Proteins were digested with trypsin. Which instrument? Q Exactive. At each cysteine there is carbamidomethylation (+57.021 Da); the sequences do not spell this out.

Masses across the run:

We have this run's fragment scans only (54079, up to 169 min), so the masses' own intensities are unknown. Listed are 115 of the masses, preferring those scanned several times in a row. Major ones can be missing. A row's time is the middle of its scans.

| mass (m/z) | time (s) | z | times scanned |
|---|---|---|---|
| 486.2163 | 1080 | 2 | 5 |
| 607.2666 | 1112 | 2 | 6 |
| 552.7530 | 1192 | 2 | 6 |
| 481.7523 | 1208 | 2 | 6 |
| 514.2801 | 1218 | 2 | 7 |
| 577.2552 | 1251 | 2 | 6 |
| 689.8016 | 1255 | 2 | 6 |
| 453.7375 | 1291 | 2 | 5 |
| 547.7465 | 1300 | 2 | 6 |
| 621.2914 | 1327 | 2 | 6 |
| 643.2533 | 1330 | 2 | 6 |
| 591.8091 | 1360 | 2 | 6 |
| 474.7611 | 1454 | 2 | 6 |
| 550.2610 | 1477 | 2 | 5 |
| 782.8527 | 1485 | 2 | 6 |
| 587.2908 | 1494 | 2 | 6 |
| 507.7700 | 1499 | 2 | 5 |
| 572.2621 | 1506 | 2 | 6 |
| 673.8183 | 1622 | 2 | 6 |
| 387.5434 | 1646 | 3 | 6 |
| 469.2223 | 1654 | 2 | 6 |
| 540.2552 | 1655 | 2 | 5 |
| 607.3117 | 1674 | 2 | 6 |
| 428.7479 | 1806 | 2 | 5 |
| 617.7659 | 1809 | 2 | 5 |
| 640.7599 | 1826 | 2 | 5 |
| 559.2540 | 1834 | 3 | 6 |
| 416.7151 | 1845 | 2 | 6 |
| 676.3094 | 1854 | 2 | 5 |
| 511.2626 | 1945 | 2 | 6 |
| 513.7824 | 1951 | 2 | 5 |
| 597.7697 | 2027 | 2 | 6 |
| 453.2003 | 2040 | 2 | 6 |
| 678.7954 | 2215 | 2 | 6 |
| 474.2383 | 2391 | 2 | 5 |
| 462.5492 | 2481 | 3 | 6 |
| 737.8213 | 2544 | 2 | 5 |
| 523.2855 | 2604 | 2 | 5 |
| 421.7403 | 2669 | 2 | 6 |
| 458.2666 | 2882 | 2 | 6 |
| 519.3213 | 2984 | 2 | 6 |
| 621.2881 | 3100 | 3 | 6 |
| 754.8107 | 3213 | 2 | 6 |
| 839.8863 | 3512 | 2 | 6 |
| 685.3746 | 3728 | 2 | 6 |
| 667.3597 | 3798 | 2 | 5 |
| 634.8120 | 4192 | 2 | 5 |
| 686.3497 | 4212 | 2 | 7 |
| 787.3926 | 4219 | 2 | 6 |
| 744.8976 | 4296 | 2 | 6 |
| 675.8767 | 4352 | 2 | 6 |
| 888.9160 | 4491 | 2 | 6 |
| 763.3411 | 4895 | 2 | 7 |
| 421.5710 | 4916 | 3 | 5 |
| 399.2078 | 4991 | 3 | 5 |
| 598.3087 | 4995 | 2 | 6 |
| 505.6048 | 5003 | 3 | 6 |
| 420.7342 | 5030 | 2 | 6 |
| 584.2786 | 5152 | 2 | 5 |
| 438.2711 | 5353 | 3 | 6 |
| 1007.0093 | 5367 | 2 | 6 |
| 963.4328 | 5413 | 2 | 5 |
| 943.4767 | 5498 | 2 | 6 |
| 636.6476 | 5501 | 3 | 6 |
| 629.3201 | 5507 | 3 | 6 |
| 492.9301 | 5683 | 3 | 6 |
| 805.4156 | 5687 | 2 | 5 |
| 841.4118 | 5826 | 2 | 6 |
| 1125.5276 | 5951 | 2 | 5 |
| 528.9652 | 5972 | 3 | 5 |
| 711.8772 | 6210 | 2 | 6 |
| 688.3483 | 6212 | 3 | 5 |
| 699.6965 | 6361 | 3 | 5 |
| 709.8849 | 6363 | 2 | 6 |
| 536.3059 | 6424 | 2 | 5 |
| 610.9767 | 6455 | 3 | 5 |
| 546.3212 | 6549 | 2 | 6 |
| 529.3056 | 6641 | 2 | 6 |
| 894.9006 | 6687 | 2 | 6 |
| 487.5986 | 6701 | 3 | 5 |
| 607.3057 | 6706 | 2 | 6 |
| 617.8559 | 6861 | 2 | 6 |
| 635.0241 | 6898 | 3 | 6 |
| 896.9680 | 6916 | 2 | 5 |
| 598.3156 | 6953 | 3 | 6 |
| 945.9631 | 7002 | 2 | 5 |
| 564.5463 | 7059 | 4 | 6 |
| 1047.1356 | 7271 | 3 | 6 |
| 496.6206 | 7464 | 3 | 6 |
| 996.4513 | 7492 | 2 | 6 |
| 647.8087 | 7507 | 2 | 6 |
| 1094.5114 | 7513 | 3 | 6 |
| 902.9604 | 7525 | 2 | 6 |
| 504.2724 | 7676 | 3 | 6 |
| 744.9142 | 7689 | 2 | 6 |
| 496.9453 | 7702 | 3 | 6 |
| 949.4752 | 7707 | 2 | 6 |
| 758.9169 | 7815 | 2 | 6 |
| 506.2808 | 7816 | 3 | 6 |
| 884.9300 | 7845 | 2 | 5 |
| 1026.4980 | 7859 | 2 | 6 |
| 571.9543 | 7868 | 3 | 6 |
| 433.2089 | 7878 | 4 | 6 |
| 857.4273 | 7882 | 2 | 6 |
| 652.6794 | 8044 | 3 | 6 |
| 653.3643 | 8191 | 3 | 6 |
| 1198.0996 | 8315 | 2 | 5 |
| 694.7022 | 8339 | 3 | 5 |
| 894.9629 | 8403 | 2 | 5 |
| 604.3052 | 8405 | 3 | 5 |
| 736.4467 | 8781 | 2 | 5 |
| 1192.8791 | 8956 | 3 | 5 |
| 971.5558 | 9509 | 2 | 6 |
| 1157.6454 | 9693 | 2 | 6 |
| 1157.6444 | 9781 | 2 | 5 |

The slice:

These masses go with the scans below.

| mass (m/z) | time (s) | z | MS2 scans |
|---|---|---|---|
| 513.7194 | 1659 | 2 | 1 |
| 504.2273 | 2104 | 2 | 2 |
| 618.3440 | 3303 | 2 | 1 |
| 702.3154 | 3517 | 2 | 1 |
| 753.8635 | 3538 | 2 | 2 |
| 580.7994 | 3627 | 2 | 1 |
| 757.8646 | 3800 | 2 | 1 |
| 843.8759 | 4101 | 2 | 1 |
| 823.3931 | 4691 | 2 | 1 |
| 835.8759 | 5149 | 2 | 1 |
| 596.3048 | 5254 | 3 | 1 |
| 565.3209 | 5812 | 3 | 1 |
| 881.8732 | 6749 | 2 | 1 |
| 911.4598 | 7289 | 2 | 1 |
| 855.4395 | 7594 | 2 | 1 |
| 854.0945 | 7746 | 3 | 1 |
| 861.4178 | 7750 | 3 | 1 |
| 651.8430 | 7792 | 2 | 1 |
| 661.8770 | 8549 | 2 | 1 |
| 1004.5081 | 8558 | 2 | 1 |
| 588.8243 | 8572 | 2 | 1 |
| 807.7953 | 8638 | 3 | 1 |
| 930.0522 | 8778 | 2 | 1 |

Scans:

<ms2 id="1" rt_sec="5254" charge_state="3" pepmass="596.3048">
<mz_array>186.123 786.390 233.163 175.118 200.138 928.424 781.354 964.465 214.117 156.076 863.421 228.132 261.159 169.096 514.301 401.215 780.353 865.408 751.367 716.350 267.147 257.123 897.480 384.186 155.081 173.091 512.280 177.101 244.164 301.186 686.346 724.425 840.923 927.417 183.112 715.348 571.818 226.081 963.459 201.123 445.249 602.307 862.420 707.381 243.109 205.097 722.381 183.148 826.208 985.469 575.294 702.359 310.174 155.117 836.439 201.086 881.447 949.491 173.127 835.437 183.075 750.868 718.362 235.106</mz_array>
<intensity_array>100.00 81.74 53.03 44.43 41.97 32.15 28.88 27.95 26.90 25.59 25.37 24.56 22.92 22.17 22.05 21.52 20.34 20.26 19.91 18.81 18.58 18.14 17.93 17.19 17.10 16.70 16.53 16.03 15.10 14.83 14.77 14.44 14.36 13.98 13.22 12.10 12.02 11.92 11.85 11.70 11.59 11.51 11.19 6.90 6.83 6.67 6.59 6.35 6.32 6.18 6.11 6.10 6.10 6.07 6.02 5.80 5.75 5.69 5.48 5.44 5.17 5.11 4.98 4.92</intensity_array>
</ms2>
Candidate: NVAENDDRFPILPER with an M+2 precursor [high, 99%]
Marked peaks: 175.118 [y1+], 401.215 [y3+], 514.301 [y4+], 724.425 [y6+], 571.818 [y9++], 686.346 [y11++], 750.868 [y12++], 786.390 [y13++], 214.117 [b2+], 384.186 [y3-NH3+], 267.147 [b3-H2O+], 186.123 [a2+], 751.367 [y12++ iso1]

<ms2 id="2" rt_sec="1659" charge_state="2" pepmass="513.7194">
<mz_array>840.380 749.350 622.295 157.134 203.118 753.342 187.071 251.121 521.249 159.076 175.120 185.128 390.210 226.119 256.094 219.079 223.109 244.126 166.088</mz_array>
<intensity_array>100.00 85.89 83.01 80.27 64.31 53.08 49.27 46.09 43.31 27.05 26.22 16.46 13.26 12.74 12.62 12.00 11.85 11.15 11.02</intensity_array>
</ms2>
Candidate: GESMTMQSR [high, 99%]
Marked peaks: 175.120 [y1+], 390.210 [y3+], 521.249 [y4+], 622.295 [y5+], 753.342 [y6+], 840.380 [y7+], 187.071 [b2+], 256.094 [b3-H2O+], 159.076 [a2+], 219.079 [internal SM]

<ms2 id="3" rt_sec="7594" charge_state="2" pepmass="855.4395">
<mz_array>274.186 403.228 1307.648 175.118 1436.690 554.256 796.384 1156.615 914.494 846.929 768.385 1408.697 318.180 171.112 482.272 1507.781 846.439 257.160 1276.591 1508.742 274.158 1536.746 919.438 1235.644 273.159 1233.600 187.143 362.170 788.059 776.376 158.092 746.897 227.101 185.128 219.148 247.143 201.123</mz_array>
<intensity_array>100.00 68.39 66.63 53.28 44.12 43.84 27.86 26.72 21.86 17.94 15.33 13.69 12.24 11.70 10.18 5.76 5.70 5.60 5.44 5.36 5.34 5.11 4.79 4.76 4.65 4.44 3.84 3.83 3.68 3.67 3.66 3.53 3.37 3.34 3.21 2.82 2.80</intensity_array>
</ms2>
Candidate: no confident match

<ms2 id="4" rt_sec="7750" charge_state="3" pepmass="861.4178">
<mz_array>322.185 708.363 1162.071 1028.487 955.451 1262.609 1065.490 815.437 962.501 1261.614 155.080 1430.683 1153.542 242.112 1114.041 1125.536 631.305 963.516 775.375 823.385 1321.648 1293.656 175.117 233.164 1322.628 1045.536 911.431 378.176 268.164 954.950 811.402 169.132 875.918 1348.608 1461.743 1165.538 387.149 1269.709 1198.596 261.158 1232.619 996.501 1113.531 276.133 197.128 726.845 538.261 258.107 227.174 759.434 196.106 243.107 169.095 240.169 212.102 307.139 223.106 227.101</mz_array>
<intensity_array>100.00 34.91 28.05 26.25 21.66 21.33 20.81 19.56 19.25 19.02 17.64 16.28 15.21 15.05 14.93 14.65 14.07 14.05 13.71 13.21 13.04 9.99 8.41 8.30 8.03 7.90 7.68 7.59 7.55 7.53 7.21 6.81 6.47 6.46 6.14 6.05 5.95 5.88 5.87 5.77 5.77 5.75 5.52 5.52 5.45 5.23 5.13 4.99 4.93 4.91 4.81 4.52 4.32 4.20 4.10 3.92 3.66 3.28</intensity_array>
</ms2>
Candidate: GTTPGIFSAEGLPAPVNQDGITDFR with a sodium ion in place of a proton (+21.982 Da); the site is not settled [fairly high, 90%]
Marked peaks: 175.117 [y1+], 322.185 [y2+], 538.261 [y4+], 708.363 [y6+], 823.385 [y7+], 1065.490 [y9+], 1261.614 [y11+], 631.305 [y11++], 875.918 [y16++], 911.431 [y17++], 954.950 [y18++], 1028.487 [y19++], 1113.531 [y21++], 1162.071 [y22++], 1153.542 [b12+], 1321.648 [b14+], 242.112 [b3-H2O+], 155.080 [internal PG], 169.095 [internal PA], 169.132 [internal PV-CO], 197.128 [internal PV], 233.164 [internal IF-CO], 243.107 [internal NQ], 261.158 [internal IF], 268.164 [internal PGI], 1262.609 [y11+ iso1]

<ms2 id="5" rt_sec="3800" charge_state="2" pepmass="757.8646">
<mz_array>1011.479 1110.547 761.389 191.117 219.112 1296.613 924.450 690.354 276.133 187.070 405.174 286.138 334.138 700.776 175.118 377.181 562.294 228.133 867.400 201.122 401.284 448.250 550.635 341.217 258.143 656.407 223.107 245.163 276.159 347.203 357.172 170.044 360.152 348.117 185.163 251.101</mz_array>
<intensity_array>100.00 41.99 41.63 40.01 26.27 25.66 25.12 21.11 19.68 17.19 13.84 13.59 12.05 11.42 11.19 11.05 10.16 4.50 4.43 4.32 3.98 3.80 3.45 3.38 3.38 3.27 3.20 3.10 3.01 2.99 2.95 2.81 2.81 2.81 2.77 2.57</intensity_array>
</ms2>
Candidate: AFGEVSYAQNTATR [high, 99%]
Marked peaks: 175.118 [y1+], 347.203 [y3+], 448.250 [y4+], 562.294 [y5+], 690.354 [y6+], 761.389 [y7+], 924.450 [y8+], 1011.479 [y9+], 1110.547 [y10+], 1296.613 [y12+], 219.112 [b2+], 276.133 [b3+], 405.174 [b4+], 191.117 [a2+], 377.181 [a4+], 187.070 [internal GE], 223.107 [internal SY-CO], 251.101 [internal SY], 286.138 [internal GEV], 334.138 [internal FGE]

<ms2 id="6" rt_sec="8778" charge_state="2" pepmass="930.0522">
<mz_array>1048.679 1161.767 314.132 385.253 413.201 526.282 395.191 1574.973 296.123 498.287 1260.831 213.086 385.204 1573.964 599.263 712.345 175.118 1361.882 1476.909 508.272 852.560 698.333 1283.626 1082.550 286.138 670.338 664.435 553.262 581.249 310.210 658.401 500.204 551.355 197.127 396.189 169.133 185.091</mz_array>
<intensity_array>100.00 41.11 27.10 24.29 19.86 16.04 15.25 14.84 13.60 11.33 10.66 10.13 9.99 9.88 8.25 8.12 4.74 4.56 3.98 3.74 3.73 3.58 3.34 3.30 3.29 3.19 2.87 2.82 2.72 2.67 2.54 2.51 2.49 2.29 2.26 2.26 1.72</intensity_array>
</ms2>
Candidate: ADVPDTVLPVLQIIPLR [high, 99%]
Marked peaks: 175.118 [y1+], 385.253 [y3+], 852.560 [y7+], 1048.679 [y9+], 1161.767 [y10+], 1260.831 [y11+], 1361.882 [y12+], 1476.909 [y13+], 1573.964 [y14+], 286.138 [b3+], 599.263 [b6+], 698.333 [b7+], 581.249 [b6-H2O+], 670.338 [a7+], 169.133 [internal VP-CO], 185.091 [internal PD-CO], 197.127 [internal VP], 213.086 [internal PD], 296.123 [internal PDT-H2O], 310.210 [internal VLP], 314.132 [internal PDT], 413.201 [internal VPDT], 526.282 [internal PDTVL], 551.355 [internal PVLQI], 664.435 [internal PVLQII], 1574.973 [y14+ iso1]

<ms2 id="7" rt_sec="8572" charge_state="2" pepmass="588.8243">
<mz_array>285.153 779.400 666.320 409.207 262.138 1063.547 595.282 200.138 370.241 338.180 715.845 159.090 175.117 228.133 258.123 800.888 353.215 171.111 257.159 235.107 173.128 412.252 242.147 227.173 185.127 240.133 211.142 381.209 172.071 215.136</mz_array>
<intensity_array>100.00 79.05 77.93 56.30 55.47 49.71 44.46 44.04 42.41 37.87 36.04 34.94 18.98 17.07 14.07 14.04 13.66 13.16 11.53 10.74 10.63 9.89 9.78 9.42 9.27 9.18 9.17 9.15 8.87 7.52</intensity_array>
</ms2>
Candidate: IGNILAWFDK [high, 99%]
Marked peaks: 262.138 [y2+], 409.207 [y3+], 595.282 [y4+], 666.320 [y5+], 779.400 [y6+], 1063.547 [y9+], 171.111 [b2+], 285.153 [b3+], 381.209 [b4-NH3+], 257.159 [a3+], 172.071 [internal GN], 185.127 [internal LA], 200.138 [internal NI-CO], 227.173 [internal IL], 228.133 [internal NI], 258.123 [internal AW], 412.252 [internal NILA], 159.090 [imm(W)]

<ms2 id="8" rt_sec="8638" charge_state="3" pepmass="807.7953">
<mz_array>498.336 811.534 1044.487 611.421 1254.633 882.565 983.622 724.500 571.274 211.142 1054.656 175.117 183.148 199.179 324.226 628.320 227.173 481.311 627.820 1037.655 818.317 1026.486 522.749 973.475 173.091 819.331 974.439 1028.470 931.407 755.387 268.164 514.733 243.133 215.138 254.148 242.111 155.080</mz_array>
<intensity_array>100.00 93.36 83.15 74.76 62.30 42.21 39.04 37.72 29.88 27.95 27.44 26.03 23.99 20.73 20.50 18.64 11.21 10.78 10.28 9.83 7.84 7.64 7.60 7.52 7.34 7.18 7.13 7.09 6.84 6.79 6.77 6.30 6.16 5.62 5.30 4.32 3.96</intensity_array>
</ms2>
Candidate: IIYTHTDEAPLLATASLLPIIR [high, 99%]
Marked peaks: 175.117 [y1+], 498.336 [y4+], 611.421 [y5+], 724.500 [y6+], 811.534 [y7+], 882.565 [y8+], 983.622 [y9+], 1054.656 [y10+], 227.173 [b2+], 1044.487 [b9+], 522.749 [b9++], 571.274 [b10++], 1254.633 [b11+], 627.820 [b11++], 481.311 [y4-NH3+], 1026.486 [b9-H2O+], 199.179 [a2+], 155.080 [internal AT-H2O], 173.091 [internal AT], 183.148 [internal PL-CO], 211.142 [internal PL], 324.226 [internal PLL]

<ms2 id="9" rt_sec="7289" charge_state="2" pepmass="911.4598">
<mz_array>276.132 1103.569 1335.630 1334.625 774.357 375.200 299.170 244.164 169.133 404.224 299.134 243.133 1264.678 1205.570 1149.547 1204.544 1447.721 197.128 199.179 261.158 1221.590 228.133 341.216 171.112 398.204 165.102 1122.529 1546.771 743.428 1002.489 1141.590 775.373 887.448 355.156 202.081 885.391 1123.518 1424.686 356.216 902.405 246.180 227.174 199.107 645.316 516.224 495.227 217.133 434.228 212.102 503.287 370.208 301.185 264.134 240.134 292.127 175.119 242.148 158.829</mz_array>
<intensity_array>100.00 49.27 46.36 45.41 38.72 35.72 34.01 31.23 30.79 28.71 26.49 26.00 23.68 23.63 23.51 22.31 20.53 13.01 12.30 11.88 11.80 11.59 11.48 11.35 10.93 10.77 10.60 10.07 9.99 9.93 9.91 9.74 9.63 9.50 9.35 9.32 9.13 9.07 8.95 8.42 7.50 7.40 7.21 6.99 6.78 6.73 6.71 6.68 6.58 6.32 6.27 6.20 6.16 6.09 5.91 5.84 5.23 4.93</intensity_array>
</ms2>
Candidate: FQVLGQFDLPSADASAR [high, 99%]
Marked peaks: 175.119 [y1+], 404.224 [y4+], 774.357 [y8+], 887.448 [y9+], 1002.489 [y10+], 1149.547 [y11+], 1334.625 [y13+], 1447.721 [y14+], 1546.771 [y15+], 276.132 [b2+], 375.200 [b3+], 299.170 [internal LGQ], 341.216 [internal QVL], 1335.630 [y13+ iso1]

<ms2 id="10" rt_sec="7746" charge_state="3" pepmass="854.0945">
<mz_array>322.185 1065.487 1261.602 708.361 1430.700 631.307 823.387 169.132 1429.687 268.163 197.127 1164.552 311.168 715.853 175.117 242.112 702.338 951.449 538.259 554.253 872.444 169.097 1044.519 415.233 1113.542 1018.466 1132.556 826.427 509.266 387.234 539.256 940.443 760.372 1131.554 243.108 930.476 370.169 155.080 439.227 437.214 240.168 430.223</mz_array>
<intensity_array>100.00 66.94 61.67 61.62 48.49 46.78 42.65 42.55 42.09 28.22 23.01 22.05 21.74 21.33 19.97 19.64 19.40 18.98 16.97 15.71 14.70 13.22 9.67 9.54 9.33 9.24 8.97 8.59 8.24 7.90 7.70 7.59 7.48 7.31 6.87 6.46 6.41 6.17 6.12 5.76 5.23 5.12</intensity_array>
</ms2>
Compared with scan 4, the neutral mass is about 21.97 Da lighter. Shared peaks include that scan's y1+, y2+, y4+, y6+, y7+, y9+, y11+ and y11++. Shifted by that mass: scan 4's b12+ to 1131.554.
Candidate: GTTPGIFSAEGLPAPVNQDGITDFR [high, 99%]
Marked peaks: 175.117 [y1+], 322.185 [y2+], 437.214 [y3+], 538.259 [y4+], 708.361 [y6+], 823.387 [y7+], 951.449 [y8+], 1065.487 [y9+], 1164.552 [y10+], 1261.602 [y11+], 631.307 [y11++], 1429.687 [y13+], 1018.466 [b11+], 1131.554 [b12+], 242.112 [b3-H2O+], 509.266 [b6-H2O+], 1113.542 [b12-H2O+], 155.080 [internal PG], 169.097 [internal PA], 169.132 [internal PV-CO], 197.127 [internal PV], 243.108 [internal NQ], 268.163 [internal PGI], 311.168 [internal PVN], 415.233 [internal PGIF], 439.227 [internal PVNQ], 554.253 [internal PVNQD], 1132.556 [b12+ iso1], 1430.700 [y13+ iso1]

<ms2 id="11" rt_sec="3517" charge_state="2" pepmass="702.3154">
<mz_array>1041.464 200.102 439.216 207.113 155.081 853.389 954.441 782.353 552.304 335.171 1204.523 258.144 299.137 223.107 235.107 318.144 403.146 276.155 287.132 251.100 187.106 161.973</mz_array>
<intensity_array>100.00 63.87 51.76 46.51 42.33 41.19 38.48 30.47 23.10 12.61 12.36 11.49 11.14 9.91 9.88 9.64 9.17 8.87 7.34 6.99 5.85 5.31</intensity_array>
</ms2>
Candidate: GAAYSTADDIYEK [fairly high, 90%]
Marked peaks: 276.155 [y2+], 439.216 [y3+], 552.304 [y4+], 782.353 [y6+], 853.389 [y7+], 954.441 [y8+], 1041.464 [y9+], 1204.523 [y10+], 200.102 [b3+], 258.144 [y2-H2O+], 207.113 [internal AY-CO], 223.107 [internal YS-CO], 235.107 [internal AY], 251.100 [internal YS], 403.146 [internal TADD]

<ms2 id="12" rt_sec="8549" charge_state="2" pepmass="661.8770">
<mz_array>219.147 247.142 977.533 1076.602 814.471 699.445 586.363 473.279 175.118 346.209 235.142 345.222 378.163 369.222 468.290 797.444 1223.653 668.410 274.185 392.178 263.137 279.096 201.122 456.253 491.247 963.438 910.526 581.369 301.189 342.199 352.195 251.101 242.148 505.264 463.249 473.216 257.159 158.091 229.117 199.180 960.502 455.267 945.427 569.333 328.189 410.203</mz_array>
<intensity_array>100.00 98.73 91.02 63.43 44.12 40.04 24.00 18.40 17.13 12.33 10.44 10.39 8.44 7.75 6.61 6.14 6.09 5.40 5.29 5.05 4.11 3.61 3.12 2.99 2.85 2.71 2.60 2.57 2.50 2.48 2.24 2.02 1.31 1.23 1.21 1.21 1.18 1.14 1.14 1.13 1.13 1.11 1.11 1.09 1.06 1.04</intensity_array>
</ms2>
Candidate: VFVYDLLQAVR [high, 99%]
Marked peaks: 175.118 [y1+], 274.185 [y2+], 345.222 [y3+], 473.279 [y4+], 586.363 [y5+], 699.445 [y6+], 814.471 [y7+], 977.533 [y8+], 1076.602 [y9+], 247.142 [b2+], 346.209 [b3+], 158.091 [y1-NH3+], 257.159 [y2-NH3+], 455.267 [y4-H2O+], 456.253 [y4-NH3+], 569.333 [y5-NH3+], 797.444 [y7-NH3+], 960.502 [b8-H2O+], 219.147 [a2+], 201.122 [internal DL-CO], 229.117 [internal DL], 235.142 [internal VY-CO], 242.148 [internal LQ], 251.101 [internal YD-CO], 263.137 [internal VY], 279.096 [internal YD], 342.199 [internal DLL], 378.163 [internal VYD], 392.178 [internal YDL], 410.203 [internal FVY], 491.247 [internal VYDL], 505.264 [internal YDLL]

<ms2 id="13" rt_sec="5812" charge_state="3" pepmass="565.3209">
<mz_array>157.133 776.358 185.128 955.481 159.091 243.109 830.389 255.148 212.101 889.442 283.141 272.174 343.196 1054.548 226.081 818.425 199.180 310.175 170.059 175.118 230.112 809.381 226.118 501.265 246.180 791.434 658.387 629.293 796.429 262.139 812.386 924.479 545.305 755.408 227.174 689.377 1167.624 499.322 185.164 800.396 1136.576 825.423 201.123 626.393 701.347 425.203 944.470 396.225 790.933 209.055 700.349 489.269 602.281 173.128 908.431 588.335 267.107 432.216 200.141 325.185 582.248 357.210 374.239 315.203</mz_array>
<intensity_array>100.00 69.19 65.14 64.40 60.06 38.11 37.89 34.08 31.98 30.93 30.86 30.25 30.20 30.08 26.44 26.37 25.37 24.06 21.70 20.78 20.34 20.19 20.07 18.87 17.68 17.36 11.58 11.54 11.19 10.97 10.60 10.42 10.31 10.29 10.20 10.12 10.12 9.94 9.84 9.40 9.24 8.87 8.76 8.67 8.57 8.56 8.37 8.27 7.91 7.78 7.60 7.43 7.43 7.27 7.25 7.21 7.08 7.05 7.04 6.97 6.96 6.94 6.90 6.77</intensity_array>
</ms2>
Candidate: LAGTALLVHETVDQVK [high, 99%]
Marked peaks: 246.180 [y2+], 374.239 [y3+], 489.269 [y4+], 588.335 [y5+], 689.377 [y6+], 818.425 [y7+], 955.481 [y8+], 1054.548 [y9+], 1167.624 [y10+], 755.408 [y14++], 790.933 [y15++], 185.128 [b2+], 343.196 [b4+], 357.210 [y3-NH3+], 325.185 [b4-H2O+], 396.225 [b5-H2O+], 157.133 [a2+], 315.203 [a4+], 212.101 [internal AGT-H2O], 230.112 [internal AGT]

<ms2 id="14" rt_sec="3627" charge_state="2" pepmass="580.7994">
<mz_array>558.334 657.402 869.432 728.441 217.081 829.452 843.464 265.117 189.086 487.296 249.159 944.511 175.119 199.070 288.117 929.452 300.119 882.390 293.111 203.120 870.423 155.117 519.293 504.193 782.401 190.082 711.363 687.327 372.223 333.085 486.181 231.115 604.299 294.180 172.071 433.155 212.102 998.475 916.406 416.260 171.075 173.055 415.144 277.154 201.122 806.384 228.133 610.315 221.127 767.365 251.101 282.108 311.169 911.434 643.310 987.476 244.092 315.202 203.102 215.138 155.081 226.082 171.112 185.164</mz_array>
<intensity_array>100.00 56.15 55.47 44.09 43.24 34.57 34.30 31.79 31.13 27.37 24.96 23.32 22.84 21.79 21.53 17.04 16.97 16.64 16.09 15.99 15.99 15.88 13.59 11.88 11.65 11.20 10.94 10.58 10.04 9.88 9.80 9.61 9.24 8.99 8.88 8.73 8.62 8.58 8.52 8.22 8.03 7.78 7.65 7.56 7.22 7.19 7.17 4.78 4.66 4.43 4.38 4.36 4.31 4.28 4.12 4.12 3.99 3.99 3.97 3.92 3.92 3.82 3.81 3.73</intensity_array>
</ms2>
Candidate: DTTDAVAAQLR [high, 99%]
Marked peaks: 175.119 [y1+], 416.260 [y3+], 487.296 [y4+], 558.334 [y5+], 657.402 [y6+], 728.441 [y7+], 843.464 [y8+], 944.511 [y9+], 217.081 [b2+], 433.155 [b4+], 504.193 [b5+], 199.070 [b2-H2O+], 300.119 [b3-H2O+], 415.144 [b4-H2O+], 486.181 [b5-H2O+], 189.086 [a2+], 171.112 [internal AV], 203.102 [internal TT], 288.117 [internal TDA]

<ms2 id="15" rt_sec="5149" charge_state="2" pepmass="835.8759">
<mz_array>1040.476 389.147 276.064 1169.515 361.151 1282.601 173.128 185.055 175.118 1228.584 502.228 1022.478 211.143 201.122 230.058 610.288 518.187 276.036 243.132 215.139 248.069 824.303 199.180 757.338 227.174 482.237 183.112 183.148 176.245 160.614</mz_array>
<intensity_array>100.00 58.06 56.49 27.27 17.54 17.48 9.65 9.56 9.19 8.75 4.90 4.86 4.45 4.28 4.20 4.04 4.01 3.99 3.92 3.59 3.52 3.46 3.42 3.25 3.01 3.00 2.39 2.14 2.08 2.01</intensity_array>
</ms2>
Candidate: CDILEPTTMQGYSR [high, 99%]
Marked peaks: 175.118 [y1+], 482.237 [y4+], 610.288 [y5+], 1040.476 [y9+], 1169.515 [y10+], 1282.601 [y11+], 276.064 [b2+], 389.147 [b3+], 502.228 [b4+], 1022.478 [y9-H2O+], 248.069 [a2+], 361.151 [a3+], 199.180 [internal IL-CO], 215.139 [internal LE-CO], 227.174 [internal IL], 243.132 [internal LE]

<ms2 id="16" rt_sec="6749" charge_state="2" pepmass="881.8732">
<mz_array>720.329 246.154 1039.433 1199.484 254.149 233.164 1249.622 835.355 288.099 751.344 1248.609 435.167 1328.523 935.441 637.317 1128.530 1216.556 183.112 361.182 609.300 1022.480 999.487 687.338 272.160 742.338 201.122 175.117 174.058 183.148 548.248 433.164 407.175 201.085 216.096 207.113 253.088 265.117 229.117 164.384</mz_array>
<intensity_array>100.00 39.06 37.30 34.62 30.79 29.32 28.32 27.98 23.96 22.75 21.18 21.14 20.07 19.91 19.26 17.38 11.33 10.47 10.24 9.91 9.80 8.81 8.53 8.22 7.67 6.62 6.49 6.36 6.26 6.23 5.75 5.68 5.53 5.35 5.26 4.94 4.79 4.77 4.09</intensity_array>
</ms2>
Candidate: LSAYECGFDPFDDAR [high, 99%]
Marked peaks: 175.117 [y1+], 246.154 [y2+], 361.182 [y3+], 720.329 [y6+], 835.355 [y7+], 1039.433 [y9+], 1199.484 [y10+], 1328.523 [y11+], 201.122 [b2+], 272.160 [b3+], 183.112 [b2-H2O+], 254.149 [b3-H2O+]

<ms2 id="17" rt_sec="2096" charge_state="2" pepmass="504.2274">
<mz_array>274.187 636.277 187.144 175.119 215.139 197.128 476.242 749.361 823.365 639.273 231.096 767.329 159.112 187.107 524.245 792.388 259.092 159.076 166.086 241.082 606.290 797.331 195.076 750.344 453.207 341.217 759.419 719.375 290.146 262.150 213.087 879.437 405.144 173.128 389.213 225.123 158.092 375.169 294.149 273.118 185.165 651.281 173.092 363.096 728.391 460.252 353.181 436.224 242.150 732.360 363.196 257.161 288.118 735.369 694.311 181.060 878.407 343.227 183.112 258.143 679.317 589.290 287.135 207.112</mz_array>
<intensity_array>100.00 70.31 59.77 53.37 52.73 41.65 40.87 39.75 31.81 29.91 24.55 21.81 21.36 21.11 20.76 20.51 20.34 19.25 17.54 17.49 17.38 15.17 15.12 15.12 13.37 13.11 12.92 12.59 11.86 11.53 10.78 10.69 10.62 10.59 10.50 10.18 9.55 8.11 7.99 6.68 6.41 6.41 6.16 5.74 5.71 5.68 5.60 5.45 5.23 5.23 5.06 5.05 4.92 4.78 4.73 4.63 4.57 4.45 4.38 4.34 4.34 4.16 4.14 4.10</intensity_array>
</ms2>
Candidate: EELCSDVR [high, 99%]
Marked peaks: 175.119 [y1+], 274.187 [y2+], 389.213 [y3+], 476.242 [y4+], 636.277 [y5+], 749.361 [y6+], 878.407 [y7+], 259.092 [b2+], 158.092 [y1-NH3+], 257.161 [y2-NH3+], 241.082 [b2-H2O+], 231.096 [a2+], 363.096 [internal CSD]

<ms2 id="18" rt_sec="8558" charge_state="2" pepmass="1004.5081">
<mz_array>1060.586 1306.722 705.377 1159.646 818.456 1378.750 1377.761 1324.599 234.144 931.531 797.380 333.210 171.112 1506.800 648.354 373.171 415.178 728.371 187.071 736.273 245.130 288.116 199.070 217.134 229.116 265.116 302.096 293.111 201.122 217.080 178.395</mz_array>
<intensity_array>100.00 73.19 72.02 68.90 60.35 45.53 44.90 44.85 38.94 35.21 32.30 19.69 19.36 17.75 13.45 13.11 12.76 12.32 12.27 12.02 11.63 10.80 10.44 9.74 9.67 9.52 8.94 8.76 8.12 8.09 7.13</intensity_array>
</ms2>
Candidate: IGEDSEAFVELLGSEVVSK [high, 99%]
Marked peaks: 234.144 [y2+], 333.210 [y3+], 648.354 [y6+], 705.377 [y7+], 818.456 [y8+], 931.531 [y9+], 1060.586 [y10+], 1159.646 [y11+], 1306.722 [y12+], 1377.761 [y13+], 1506.800 [y14+], 171.112 [b2+], 415.178 [b4+], 187.071 [internal GE], 199.070 [internal SE-H2O], 201.122 [internal VE-CO], 217.080 [internal SE], 229.116 [internal VE], 288.116 [internal SEA], 302.096 [internal GED], 373.171 [internal GSEV]

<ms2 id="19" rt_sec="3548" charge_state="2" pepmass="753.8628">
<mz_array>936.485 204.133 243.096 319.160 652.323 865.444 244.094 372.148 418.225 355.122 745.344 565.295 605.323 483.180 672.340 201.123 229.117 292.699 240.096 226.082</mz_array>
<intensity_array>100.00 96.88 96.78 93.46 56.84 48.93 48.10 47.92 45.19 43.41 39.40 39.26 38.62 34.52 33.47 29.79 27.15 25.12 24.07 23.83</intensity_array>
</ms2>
Candidate: QDQQAANVSFVDGK [high, 99%]
Marked peaks: 204.133 [y2+], 319.160 [y3+], 418.225 [y4+], 565.295 [y5+], 652.323 [y6+], 865.444 [y8+], 936.485 [y9+], 244.094 [b2+], 372.148 [b3+], 226.082 [b2-H2O+], 355.122 [b3-NH3+], 483.180 [b4-NH3+], 745.344 [parent-NH3++]

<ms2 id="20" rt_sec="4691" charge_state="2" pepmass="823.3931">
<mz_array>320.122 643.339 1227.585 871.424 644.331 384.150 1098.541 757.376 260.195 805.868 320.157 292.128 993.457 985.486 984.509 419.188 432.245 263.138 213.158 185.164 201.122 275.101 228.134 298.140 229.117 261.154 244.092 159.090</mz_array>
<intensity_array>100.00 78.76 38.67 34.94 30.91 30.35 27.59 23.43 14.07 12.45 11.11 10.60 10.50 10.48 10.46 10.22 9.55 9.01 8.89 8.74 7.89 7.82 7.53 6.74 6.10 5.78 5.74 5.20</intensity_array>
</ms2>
Candidate: DGFVENINNPNGDIK [high, 99%]
Marked peaks: 260.195 [y2+], 432.245 [y4+], 643.339 [y6+], 757.376 [y7+], 871.424 [y8+], 984.509 [y9+], 1098.541 [y10+], 1227.585 [y11+], 320.122 [b3+], 419.188 [b4+], 292.128 [a3+], 201.122 [internal VE-CO], 228.134 [internal NI], 229.117 [internal VE], 244.092 [internal EN], 384.150 [internal PNGD]

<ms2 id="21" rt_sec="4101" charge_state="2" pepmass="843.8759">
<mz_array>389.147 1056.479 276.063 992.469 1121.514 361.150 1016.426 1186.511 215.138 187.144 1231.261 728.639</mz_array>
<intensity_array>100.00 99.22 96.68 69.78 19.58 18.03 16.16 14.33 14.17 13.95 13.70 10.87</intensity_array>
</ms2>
Against scan 15, the neutral mass is about 16.00 Da heavier. Recurring here: scan 15's b2+ and b3+. Shifted by that mass: that scan's y9+ to 1056.479.
Candidate: CDILEPTTM[Oxidation]QGYSR [low, 60%] / none of these [low, 40%]
Marked peaks: 1056.479 [y9+], 276.063 [b2+], 389.147 [b3+], 361.150 [a3+]

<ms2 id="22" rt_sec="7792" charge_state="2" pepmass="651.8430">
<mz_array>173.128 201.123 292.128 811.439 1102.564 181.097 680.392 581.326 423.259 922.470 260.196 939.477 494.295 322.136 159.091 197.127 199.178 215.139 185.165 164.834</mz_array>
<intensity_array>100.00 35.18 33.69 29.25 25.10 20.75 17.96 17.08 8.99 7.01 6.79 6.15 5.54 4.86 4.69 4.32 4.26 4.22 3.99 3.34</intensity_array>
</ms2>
Candidate: TVYQMVSAYLK [high, 99%]
Marked peaks: 260.196 [y2+], 423.259 [y3+], 494.295 [y4+], 581.326 [y5+], 680.392 [y6+], 811.439 [y7+], 1102.564 [y9+], 201.123 [b2+], 922.470 [y8-NH3+], 173.128 [a2+], 292.128 [internal YQ], 322.136 [internal SAY]

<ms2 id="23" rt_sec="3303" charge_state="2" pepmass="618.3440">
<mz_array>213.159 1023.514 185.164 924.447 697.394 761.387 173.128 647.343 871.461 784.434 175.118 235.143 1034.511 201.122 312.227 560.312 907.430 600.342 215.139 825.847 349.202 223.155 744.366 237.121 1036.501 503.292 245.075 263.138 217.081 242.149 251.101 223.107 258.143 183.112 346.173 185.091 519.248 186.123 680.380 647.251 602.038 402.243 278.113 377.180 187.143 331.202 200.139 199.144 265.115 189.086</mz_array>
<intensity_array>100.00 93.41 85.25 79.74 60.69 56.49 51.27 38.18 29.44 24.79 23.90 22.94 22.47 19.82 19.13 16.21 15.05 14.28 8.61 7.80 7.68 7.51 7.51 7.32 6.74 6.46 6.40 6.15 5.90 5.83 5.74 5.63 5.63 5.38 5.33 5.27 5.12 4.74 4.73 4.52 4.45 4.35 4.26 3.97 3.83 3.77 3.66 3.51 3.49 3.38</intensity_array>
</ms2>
Candidate: IVVYNSGTAGVR [fairly high, 90%]
Marked peaks: 175.118 [y1+], 402.243 [y4+], 503.292 [y5+], 560.312 [y6+], 647.343 [y7+], 761.387 [y8+], 924.447 [y9+], 1023.514 [y10+], 213.159 [b2+], 312.227 [b3+], 744.366 [y8-NH3+], 907.430 [y9-NH3+], 185.164 [a2+], 199.144 [internal VV], 235.143 [internal VY-CO], 263.138 [internal VY], 278.113 [internal YN], 377.180 [internal VYN]

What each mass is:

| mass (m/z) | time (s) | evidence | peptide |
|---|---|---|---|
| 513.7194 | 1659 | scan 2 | GESMTMQSR |
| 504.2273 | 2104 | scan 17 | EELCSDVR |
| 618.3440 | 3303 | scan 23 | IVVYNSGTAGVR |
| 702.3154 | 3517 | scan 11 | GAAYSTADDIYEK |
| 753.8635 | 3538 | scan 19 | QDQQAANVSFVDGK |
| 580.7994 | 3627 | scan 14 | DTTDAVAAQLR |
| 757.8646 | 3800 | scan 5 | AFGEVSYAQNTATR |
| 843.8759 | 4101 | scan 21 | CDILEPTTM[Oxidation]QGYSR (uncertain) |
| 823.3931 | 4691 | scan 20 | DGFVENINNPNGDIK |
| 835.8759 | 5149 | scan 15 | CDILEPTTMQGYSR |
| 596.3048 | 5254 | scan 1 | NVAENDDRFPILPER with an M+2 precursor |
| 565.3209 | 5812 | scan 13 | LAGTALLVHETVDQVK |
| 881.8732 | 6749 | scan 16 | LSAYECGFDPFDDAR |
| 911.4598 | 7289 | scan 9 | FQVLGQFDLPSADASAR |
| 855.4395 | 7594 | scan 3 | unknown |
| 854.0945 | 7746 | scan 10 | GTTPGIFSAEGLPAPVNQDGITDFR |
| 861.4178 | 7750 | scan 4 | GTTPGIFSAEGLPAPVNQDGITDFR with a sodium ion in place of a proton (+21.982 Da); the site is not settled |
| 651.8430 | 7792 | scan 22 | TVYQMVSAYLK |
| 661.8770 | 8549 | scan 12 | VFVYDLLQAVR |
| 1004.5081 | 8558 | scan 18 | IGEDSEAFVELLGSEVVSK |
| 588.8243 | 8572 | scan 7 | IGNILAWFDK |
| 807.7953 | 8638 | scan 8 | IIYTHTDEAPLLATASLLPIIR |
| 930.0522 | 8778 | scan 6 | ADVPDTVLPVLQIIPLR |